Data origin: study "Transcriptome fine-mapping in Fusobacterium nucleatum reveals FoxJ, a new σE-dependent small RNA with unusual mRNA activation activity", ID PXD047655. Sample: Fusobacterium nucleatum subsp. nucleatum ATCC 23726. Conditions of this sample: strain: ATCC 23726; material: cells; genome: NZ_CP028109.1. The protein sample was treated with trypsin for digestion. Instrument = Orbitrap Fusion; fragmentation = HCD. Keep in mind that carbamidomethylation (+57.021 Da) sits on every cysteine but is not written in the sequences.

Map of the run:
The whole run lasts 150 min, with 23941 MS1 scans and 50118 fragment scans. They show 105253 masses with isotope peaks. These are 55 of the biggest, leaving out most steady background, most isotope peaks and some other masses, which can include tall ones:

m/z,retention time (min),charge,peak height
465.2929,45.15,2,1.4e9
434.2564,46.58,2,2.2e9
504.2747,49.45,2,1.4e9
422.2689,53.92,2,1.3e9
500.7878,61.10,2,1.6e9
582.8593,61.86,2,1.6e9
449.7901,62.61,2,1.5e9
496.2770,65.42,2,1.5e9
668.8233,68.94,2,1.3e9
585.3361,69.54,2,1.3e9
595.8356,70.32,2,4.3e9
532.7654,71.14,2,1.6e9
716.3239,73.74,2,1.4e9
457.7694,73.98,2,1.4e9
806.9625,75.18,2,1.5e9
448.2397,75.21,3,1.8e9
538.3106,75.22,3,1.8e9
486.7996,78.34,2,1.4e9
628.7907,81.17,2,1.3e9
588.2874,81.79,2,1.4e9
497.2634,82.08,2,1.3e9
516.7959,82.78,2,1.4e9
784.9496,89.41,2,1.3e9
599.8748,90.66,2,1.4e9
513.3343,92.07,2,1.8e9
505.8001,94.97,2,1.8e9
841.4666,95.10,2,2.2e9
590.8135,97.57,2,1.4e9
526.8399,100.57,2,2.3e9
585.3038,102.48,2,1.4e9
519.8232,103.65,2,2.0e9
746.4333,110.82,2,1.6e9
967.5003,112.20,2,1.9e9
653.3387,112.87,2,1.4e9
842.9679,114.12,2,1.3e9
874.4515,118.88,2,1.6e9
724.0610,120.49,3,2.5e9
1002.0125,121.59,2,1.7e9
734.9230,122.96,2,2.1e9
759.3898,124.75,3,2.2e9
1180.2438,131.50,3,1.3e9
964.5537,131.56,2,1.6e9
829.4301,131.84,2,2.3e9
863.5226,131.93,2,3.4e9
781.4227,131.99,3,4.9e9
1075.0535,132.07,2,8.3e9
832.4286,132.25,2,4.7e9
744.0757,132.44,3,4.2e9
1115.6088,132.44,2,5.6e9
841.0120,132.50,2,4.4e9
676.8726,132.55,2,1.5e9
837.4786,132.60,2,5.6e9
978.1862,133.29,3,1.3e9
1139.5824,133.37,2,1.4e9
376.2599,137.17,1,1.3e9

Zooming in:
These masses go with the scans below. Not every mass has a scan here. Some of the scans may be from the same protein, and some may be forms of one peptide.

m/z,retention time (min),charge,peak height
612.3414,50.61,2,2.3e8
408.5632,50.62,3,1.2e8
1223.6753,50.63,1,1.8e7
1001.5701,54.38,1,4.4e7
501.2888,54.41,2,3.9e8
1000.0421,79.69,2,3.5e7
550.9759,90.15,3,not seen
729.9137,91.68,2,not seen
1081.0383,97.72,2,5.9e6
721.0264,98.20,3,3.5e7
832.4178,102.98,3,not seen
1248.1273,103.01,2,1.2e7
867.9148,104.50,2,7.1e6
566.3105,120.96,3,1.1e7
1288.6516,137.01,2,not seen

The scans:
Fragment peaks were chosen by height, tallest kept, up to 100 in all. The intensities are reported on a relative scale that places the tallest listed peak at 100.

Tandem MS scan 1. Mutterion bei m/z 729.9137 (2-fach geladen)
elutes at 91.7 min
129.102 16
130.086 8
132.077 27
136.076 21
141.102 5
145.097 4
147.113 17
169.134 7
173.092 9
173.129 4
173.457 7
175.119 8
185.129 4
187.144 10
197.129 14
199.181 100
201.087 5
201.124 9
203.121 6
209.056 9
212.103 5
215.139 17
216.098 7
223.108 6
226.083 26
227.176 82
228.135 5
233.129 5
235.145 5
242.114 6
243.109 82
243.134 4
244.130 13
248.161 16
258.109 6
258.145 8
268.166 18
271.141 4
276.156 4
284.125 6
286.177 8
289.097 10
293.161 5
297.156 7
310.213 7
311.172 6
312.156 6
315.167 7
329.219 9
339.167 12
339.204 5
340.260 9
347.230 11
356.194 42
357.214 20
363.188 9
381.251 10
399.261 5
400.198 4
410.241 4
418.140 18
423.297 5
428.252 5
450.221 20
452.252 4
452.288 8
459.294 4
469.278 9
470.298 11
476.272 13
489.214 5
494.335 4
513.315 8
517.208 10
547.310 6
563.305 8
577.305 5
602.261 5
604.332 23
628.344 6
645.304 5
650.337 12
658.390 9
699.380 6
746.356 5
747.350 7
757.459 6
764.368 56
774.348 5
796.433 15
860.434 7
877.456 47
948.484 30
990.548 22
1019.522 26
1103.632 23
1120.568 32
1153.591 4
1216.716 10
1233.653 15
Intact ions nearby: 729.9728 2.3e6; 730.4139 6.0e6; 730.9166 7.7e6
Peptide call: NQILILNSLSSEK
ID confidence: 70%
Runners-up: NQLLILNSLSSEK, probability 30%
Leucine and isoleucine cannot be told apart here.
Annotated peaks under the best match:
y1-H2O	129.102
y1-NH3	130.086
y1	147.113
b2-NH3	226.083
b2	243.109
y2-H2O	258.145
y2	276.156
internal-LNS-H2O	297.156
internal-LNS	315.167
b3-NH3	339.167
b3	356.194
y3	363.188
internal-ILNS	428.252
y4	450.221
b4-NH3	452.252
b4	469.278
y5	563.305
y6	650.337
y7-NH3	747.350
y8-NH3	860.434
y8	877.456
y9	990.548
y10	1103.632
y11	1216.716
Probable co-eluting peptide: LIITAAICGAEVTK [z=2] - b2 227.176, y2 248.161, b3 340.260, y3 347.230, y4 476.272, y5 547.310, y6 604.332, y9 948.484, y10 1019.522, y11 1120.568, y12 1233.653

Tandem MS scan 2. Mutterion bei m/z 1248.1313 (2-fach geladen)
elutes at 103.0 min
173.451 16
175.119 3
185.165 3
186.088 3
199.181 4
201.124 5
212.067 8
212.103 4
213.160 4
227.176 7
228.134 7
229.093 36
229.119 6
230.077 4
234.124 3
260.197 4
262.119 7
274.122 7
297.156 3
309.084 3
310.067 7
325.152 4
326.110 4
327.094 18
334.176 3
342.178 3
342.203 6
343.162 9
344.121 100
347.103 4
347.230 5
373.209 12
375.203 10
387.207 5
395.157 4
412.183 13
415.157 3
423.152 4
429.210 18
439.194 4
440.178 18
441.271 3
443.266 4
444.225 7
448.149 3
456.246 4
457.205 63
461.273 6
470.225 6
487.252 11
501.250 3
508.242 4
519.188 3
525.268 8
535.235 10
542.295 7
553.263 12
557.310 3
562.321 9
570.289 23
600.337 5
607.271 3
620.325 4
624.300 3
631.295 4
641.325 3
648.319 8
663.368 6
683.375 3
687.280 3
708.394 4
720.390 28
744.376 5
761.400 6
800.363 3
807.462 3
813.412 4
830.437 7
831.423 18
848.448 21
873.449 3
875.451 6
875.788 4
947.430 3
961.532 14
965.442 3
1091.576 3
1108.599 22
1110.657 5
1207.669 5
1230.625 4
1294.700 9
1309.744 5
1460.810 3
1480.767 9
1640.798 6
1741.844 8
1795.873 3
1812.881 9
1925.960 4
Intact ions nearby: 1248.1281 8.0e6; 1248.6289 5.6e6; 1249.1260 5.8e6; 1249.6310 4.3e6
Peptide call: NNDIIIATCGESVFIQGTTNSIK
ID confidence: 99%
Runners-up: none
Annotated peaks:
internal-QG	186.088
internal-II-CO	199.181
internal-SI	201.124
b2-NH3	212.067
internal-II	227.176
b2	229.093
internal-DI	229.119
internal-ND	230.077
y2	260.197
b3-H2O	326.110
b3-NH3	327.094
internal-SVF	334.176
internal-DII	342.203
internal-NDI	343.162
b3	344.121
internal-CGE	347.103
y3	347.230
a4	429.210
b4-H2O	439.194
b4-NH3	440.178
y4-H2O	443.266
internal-TCGE	448.149
internal-NDII	456.246
b4	457.205
y4	461.273
a5	542.295
b5-NH3	553.263
y5	562.321
b5	570.289
y6	663.368
b6	683.375
y7	720.390
y8-H2O	830.437
y8-NH3	831.423
y8	848.448
y9	961.532
y10-NH3	1091.576
y10	1108.599
y11	1207.669
y12	1294.700
y14	1480.767
y15	1640.798
y16	1741.844
y17	1812.881
y18	1925.960

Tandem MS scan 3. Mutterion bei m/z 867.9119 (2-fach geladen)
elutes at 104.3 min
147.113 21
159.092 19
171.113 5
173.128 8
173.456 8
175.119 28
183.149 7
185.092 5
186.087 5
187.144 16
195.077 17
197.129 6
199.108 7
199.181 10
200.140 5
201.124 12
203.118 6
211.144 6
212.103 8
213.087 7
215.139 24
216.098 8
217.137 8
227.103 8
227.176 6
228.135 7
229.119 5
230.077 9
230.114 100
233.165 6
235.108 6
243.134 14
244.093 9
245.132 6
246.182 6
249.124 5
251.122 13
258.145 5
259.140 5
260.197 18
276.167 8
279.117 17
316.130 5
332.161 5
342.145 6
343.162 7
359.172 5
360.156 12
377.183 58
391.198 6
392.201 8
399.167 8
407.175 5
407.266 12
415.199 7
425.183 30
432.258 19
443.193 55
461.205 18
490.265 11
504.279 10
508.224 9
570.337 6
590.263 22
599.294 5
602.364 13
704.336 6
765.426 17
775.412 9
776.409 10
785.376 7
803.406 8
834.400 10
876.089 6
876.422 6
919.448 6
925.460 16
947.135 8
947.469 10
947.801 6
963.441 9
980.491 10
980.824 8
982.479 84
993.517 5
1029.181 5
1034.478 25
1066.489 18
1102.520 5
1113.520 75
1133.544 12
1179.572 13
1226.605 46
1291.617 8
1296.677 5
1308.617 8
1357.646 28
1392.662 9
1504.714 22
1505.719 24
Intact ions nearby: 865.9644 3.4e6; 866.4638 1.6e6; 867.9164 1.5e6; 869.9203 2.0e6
Peptide call: NDITSAVAEGSADISER
ID confidence: 90%
Runners-up: none
Annotated peaks:
y1	175.119
b2	230.077
b3	343.162
y3	391.198
y4	504.279
y8	834.400
y9	963.441
y10	1034.478
y11	1133.544
y13	1291.617
y14	1392.662
Probable co-eluting peptide: TQFMLMGCYGIGVTR [z=2] - b2 230.114, y2 276.167, b3 377.183, y4 432.258, b4 508.224, y6 602.364, y7 765.426, y8 925.460, y9 982.479, y10 1113.520, y11 1226.605, y12 1357.646, y13 1504.714

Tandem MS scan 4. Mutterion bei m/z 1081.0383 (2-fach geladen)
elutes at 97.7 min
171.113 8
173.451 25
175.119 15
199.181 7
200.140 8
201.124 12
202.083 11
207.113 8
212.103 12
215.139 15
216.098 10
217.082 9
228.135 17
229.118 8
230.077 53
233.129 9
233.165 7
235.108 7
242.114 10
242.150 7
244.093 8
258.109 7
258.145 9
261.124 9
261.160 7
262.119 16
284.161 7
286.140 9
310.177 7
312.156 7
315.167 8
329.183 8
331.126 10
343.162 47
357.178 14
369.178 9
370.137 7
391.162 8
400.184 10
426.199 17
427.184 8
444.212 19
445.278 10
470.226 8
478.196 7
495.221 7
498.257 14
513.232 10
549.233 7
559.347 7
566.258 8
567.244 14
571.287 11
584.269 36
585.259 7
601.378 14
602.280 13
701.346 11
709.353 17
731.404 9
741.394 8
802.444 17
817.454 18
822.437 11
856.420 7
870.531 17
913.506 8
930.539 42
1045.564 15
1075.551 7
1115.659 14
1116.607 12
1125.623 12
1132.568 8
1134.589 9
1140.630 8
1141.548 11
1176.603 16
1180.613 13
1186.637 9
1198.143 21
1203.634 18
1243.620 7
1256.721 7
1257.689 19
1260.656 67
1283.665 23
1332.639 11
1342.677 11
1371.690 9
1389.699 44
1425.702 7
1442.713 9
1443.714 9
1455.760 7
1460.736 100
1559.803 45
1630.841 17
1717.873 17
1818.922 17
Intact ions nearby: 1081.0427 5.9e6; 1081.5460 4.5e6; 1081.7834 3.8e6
Relative to scan 3, this peptide measures about 426.25 Da heavier. The peaks in common include that scan's b2 and b3. Shifted by that mass: that scan's y1 to 601.378 (y5 here), y3 to 817.454 (y7 here), y4 to 930.539 (y8 here), y8 to 1260.656 (y12 here), y9 to 1389.699 (y13 here).
Peptide call: NDITSAVAEGSADISERLNAK
ID confidence: 99%
Runners-up: none
Annotated peaks:
internal-AV	171.113
y2-H2O	200.140
y2-NH3	201.124
a2	202.083
internal-IT	215.139
internal-GSA	216.098
internal-SE	217.082
internal-LN	228.135
internal-DI	229.118
b2	230.077
internal-AVA	242.150
internal-AEG	258.109
internal-SAV	258.145
a3	315.167
internal-SAVA	329.183
internal-GSAD	331.126
b3	343.162
internal-VAEG	357.178
b4-H2O	426.199
b4-NH3	427.184
b4	444.212
y4	445.278
b5-H2O	513.232
b6-H2O	584.269
y5	601.378
b6	602.280
b7	701.346
y7	817.454
y8-NH3	913.506
y8	930.539
y9	1045.564
y10	1116.607
y11	1203.634
y12-NH3	1243.620
y12	1260.656
y13-H2O	1371.690
y13	1389.699
y14-H2O	1442.713
y14-NH3	1443.714
y14	1460.736
y15	1559.803
y16	1630.841
y17	1717.873
y18	1818.922

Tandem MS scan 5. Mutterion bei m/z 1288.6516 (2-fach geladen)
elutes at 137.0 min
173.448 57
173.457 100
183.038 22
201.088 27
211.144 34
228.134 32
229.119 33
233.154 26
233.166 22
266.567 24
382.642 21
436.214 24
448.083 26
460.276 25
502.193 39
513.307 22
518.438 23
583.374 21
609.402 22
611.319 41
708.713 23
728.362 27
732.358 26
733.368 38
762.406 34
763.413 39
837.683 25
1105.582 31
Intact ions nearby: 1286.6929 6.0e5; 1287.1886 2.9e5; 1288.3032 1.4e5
Peptide call: unidentified

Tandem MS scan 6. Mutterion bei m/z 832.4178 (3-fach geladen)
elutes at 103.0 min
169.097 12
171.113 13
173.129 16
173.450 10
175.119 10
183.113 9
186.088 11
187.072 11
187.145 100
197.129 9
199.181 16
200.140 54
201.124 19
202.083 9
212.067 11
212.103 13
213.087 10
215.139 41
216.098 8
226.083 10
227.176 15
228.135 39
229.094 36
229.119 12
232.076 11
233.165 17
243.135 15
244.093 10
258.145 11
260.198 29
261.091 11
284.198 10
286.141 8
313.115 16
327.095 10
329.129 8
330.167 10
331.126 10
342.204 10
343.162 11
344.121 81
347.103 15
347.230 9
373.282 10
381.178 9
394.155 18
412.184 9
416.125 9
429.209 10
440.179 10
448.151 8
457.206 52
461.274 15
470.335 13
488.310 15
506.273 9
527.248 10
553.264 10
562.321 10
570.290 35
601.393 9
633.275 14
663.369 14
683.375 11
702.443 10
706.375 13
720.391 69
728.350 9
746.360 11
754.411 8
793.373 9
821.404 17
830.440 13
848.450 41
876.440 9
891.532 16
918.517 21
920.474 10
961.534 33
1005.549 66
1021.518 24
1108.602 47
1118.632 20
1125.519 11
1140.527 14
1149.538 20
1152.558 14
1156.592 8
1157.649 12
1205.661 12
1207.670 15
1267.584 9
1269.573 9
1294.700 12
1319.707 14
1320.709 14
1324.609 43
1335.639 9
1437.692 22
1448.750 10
Same neutral mass as scan 2, in a different charge state and at about the same time. Recurring here: scan 2's y5, y6, y7, y8, y9, y10, y11 and y12.
Peptide call: NNDIIIATCGESVFIQGTTNSIK
ID confidence: 99%
Runners-up: none
Annotated peaks:
b2-NH3	212.067
b2	229.094
y2	260.198
b3-NH3	327.095
internal-DII	342.204
internal-NDI	343.162
b3	344.121
internal-CGE	347.103
y3	347.230
a4	429.209
b4-NH3	440.179
internal-TCGE	448.151
b4	457.206
y4	461.274
b5-NH3	553.264
y5	562.321
b5	570.290
y6	663.369
b6	683.375
y7	720.391
b7	754.411
y8-H2O	830.440
y8	848.450
y9	961.534
y10	1108.602
y11	1207.670
y12	1294.700
Probable co-eluting peptide: TLENSISSETLDILK [z=2] - b2 215.139, y3 373.282, y4 488.310, y5 601.393, y6 702.443, y8 918.517, y9 1005.549, y10 1118.632, y11 1205.661, y12 1319.707, y13 1448.750

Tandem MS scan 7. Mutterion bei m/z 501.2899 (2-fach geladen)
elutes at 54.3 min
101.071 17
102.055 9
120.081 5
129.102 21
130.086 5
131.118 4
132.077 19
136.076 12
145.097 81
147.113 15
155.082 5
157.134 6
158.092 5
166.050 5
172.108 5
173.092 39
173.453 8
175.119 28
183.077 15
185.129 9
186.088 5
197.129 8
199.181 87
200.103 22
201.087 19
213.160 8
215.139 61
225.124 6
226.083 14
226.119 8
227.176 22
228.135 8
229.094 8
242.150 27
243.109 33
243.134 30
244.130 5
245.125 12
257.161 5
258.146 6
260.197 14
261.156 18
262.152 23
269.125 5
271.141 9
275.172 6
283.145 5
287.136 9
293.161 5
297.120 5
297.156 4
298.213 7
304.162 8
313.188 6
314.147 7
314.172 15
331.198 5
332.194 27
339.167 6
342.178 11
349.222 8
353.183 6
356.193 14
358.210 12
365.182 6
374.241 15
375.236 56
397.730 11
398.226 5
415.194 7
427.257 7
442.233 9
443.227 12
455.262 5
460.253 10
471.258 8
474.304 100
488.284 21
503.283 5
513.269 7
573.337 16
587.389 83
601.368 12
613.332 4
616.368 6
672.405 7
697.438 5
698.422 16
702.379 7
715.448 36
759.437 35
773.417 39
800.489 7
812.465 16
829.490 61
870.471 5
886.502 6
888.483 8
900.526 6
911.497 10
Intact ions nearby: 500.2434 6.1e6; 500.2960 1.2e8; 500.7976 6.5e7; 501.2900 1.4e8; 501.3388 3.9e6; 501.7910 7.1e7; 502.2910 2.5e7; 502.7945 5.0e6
Peptide call: TANQLVLSR
ID confidence: 99%
Runners-up: none
Annotated peaks:
imm(Q)	101.071
a2	145.097
b2-H2O	155.082
y1-NH3	158.092
b2	173.092
y1	175.119
y2-NH3	245.125
y2	262.152
b3-H2O	269.125
b3	287.136
internal-ANQ	314.147
y6-H2O^2+	349.222
internal-NQL	356.193
y3-NH3	358.210
y3	375.236
b4	415.194
internal-NQLV	455.262
y4	474.304
y5	587.389
y6-H2O	697.438
y6-NH3	698.422
y6	715.448
y7-NH3	812.465
y7	829.490
y8	900.526
Probable co-eluting peptide: IIAELQANK [z=2] - y1 147.113, b2 227.176, y2 261.156, b3 298.213, y3 332.194, b4 427.257, y4 460.253, y5 573.337, y6 702.379, y7 773.417, y8 886.502

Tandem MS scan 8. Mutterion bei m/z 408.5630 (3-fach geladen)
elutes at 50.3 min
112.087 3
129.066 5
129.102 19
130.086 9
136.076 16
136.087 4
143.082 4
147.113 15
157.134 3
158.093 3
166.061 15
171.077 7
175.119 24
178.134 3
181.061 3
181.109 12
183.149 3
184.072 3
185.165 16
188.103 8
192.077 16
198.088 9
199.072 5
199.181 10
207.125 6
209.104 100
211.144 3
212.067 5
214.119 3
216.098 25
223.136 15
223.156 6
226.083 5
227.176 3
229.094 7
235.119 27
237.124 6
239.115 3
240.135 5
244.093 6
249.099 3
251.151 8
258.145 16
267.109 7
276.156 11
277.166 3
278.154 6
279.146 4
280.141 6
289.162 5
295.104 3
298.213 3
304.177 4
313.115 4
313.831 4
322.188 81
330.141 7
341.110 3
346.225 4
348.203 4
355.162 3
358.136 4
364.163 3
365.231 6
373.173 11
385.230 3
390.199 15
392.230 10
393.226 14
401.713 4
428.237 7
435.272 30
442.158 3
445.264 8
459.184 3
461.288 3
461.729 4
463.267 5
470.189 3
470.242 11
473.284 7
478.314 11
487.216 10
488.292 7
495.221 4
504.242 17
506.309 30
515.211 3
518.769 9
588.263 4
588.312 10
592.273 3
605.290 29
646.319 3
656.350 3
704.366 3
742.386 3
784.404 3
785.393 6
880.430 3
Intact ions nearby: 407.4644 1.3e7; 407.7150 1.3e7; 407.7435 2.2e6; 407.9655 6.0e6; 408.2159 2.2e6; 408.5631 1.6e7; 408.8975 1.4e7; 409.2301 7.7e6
Peptide call: AHILAITNNEK
ID confidence: 99%
Runners-up: none
Annotated peaks:
y1-H2O	129.102
y1-NH3	130.086
y1	147.113
a2	181.109
internal-TN-CO	188.103
internal-TN-H2O	198.088
internal-IL-CO	199.181
b2	209.104
internal-TN	216.098
internal-HI-CO	223.156
internal-NE-H2O	226.083
internal-IL	227.176
internal-NN	229.094
internal-NE	244.093
internal-HI	251.151
y2-H2O	258.145
y2	276.156
internal-ILA	298.213
b3-H2O	304.177
b3	322.188
internal-TNN	330.141
internal-NNE	358.136
y3-NH3	373.173
y3	390.199
b4	435.272
internal-TNNE	459.184
a5	478.314
y4-NH3	487.216
y4	504.242
b5	506.309
y5-NH3	588.263
y5	605.290

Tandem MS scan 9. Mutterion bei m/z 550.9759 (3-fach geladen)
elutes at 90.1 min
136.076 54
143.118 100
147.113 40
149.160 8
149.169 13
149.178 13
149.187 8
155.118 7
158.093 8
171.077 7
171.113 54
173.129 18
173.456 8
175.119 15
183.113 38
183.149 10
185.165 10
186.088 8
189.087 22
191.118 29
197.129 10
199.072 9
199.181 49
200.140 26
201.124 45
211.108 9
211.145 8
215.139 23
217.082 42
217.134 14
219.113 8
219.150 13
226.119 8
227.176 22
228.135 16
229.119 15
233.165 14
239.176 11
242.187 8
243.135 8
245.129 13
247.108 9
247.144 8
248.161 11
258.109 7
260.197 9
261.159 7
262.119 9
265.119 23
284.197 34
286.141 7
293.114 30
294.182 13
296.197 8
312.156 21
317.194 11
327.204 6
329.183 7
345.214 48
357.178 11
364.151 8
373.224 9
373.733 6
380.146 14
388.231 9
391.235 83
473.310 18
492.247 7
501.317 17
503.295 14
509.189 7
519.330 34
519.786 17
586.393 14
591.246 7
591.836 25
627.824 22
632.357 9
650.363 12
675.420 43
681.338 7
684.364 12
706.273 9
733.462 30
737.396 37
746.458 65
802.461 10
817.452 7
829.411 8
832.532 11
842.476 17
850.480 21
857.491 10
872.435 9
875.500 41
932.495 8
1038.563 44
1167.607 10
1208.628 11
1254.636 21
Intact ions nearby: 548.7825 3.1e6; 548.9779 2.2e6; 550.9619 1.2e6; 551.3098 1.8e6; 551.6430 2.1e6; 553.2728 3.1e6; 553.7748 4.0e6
Peptide call: GLILSEYEAGVKPFK
ID confidence: 99%
Runners-up: none
Annotated peaks:
imm(Y)	136.076
a2	143.118
y1	147.113
b2	171.113
internal-AGV	228.135
internal-EAG	258.109
b3	284.197
y2	294.182
internal-EAGV	357.178
internal-YEA	364.151
y3-H2O	373.224
y7^2+	373.733
internal-SEY	380.146
y3	391.235
y4-H2O	501.317
internal-SEYE	509.189
y4	519.330
y9^2+	519.786
y11^2+	627.824
y6	675.420
y12^2+	684.364
y7	746.458
y8-H2O	857.491
y8	875.500
y9	1038.563
y10	1167.607
y11	1254.636

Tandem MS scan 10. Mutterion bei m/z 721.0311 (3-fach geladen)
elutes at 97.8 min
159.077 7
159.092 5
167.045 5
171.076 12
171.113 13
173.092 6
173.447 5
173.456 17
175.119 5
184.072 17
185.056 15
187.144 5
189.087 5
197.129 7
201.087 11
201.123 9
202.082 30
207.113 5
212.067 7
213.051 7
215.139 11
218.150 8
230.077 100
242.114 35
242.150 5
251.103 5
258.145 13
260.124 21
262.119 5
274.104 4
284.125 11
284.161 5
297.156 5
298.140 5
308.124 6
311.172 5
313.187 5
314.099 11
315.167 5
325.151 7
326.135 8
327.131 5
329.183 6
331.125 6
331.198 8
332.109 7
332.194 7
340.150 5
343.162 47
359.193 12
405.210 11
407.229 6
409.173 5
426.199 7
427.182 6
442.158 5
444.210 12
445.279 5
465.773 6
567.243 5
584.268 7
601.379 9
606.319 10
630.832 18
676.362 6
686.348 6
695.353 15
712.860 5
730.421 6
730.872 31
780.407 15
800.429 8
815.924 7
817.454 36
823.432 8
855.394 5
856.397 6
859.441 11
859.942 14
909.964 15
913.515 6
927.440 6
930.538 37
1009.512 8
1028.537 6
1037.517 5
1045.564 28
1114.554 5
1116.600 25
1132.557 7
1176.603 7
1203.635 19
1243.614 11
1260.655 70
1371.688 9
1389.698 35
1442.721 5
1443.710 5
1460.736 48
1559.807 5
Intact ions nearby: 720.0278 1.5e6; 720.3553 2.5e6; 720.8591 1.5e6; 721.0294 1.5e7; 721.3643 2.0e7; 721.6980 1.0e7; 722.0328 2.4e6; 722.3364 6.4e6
The same neutral mass as scan 4, in a different charge state and at about the same time. Recurring here: that scan's y8, y9, y10, y11, y12, y13, y14 and y15.
Peptide call: NDITSAVAEGSADISERLNAK
ID confidence: 99%
Runners-up: none
Annotated peaks:
internal-SA	159.077
internal-TS-H2O	171.076
internal-AV	171.113
internal-AE-CO	173.092
internal-IT-CO	187.144
internal-TS	189.087
internal-IT-H2O	197.129
internal-AE	201.087
y2-NH3	201.123
a2	202.082
b2-H2O	212.067
b2-NH3	213.051
internal-IT	215.139
y2	218.150
b2	230.077
internal-TSA-H2O	242.114
internal-AVA	242.150
internal-SAV	258.145
internal-TSA	260.124
internal-EGS	274.104
a3	315.167
b3-H2O	325.151
b3-NH3	326.135
internal-SAVA	329.183
internal-GSAD	331.125
y3	332.194
b3	343.162
internal-TSAV	359.193
b4-H2O	426.199
b4-NH3	427.182
b4	444.210
y4	445.279
y8^2+	465.773
b6-H2O	584.268
y5	601.379
y12^2+	630.832
y13-H2O^2+	686.348
y13^2+	695.353
y6	730.421
y14^2+	730.872
y15^2+	780.407
y7-NH3	800.429
y16^2+	815.924
y7	817.454
y17^2+	859.441
y17^2+ isotope	859.942
y18^2+	909.964
y8-NH3	913.515
y8	930.538
y9-NH3	1028.537
y9	1045.564
y10	1116.600
y11	1203.635
y12	1260.655
y13-H2O	1371.688
y13	1389.698
y14-H2O	1442.721
y14-NH3	1443.710
y14	1460.736
y15	1559.807

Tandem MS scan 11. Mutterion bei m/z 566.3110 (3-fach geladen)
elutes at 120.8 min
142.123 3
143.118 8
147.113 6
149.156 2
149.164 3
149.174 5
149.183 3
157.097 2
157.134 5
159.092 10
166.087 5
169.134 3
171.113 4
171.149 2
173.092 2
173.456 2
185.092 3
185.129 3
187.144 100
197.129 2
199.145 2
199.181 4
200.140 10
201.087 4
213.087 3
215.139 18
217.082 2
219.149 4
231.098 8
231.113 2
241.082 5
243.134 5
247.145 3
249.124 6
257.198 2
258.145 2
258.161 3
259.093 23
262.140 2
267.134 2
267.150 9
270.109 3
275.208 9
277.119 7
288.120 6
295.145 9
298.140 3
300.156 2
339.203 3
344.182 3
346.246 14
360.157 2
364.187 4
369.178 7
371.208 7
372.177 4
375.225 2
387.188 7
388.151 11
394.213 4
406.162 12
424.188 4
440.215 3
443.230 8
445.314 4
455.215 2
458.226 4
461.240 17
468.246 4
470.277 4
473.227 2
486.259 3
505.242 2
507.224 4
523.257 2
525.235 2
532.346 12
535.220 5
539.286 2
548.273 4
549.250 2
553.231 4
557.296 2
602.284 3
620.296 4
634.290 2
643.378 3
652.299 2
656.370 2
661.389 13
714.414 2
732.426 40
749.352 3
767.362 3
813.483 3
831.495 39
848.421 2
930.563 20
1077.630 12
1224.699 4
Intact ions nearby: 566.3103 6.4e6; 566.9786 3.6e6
Peptide call: TLEEFFVVAESVAKK
ID confidence: 99%
Runners-up: none
Annotated peaks:
internal-VA-CO	143.118
y1	147.113
internal-VA	171.113
internal-VV-CO	171.149
internal-AE-CO	173.092
a2	187.144
b2-H2O	197.129
internal-VV	199.145
internal-AK	200.140
internal-AE	201.087
b2	215.139
internal-ES	217.082
internal-FV-CO	219.149
internal-EE-CO	231.098
internal-EE-H2O	241.082
internal-LE	243.134
internal-FV	247.145
internal-EF-CO	249.124
y2-H2O	257.198
internal-SVA	258.145
y5-NH3^2+	258.161
internal-EE	259.093
internal-FF-CO	267.150
internal-AES-H2O	270.109
y2	275.208
internal-EF	277.119
internal-AES	288.120
internal-FF	295.145
internal-VAE	300.156
b3	344.182
y3	346.246
internal-LEE	372.177
internal-VAES	387.188
internal-EEF-H2O	388.151
internal-FFV	394.213
internal-EEF	406.162
internal-EFF	424.188
y4	445.314
b4-H2O	455.215
b4	473.227
internal-EFFV	523.257
y5	532.346
internal-EEFF	553.231
b5-H2O	602.284
b5	620.296
y6-H2O	643.378
y6	661.389
y7-H2O	714.414
y7	732.426
b6-H2O	749.352
b6	767.362
y8-H2O	813.483
y8	831.495
b7-H2O	848.421
y9	930.563
y10	1077.630
y11	1224.699

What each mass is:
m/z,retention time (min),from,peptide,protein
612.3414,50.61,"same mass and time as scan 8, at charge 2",AHILAITNNEK,pyk
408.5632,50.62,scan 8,AHILAITNNEK,pyk
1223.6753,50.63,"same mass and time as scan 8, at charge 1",AHILAITNNEK,pyk
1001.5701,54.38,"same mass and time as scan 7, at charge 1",TANQLVLSR,pyk
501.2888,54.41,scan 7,TANQLVLSR,pyk
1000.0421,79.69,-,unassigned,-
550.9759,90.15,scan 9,GLILSEYEAGVKPFK,dprA
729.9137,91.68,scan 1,NQILILNSLSSEK (I or L uncertain),dprA
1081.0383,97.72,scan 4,NDITSAVAEGSADISERLNAK,pyk
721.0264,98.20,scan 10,NDITSAVAEGSADISERLNAK,pyk
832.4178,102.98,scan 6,NNDIIIATCGESVFIQGTTNSIK,pyk
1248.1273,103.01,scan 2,NNDIIIATCGESVFIQGTTNSIK,pyk
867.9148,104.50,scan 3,NDITSAVAEGSADISER,pyk
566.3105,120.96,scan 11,TLEEFFVVAESVAKK,pyk
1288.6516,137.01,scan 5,unassigned,-

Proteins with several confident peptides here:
- Scans 1 and 9: 2 peptides of DNA protecting protein DprA (dprA, D5RCN2). These scans cover residues 126-140 and 235-247 of its 288 residues.
- Scans 2, 3, 4, 6, 7, 8, 10 and 11: 6 peptides of Pyruvate kinase (pyk, D5RFQ4). These scans cover residues 354-374, 396-415, 427-441 and 447-469 of its 475 residues.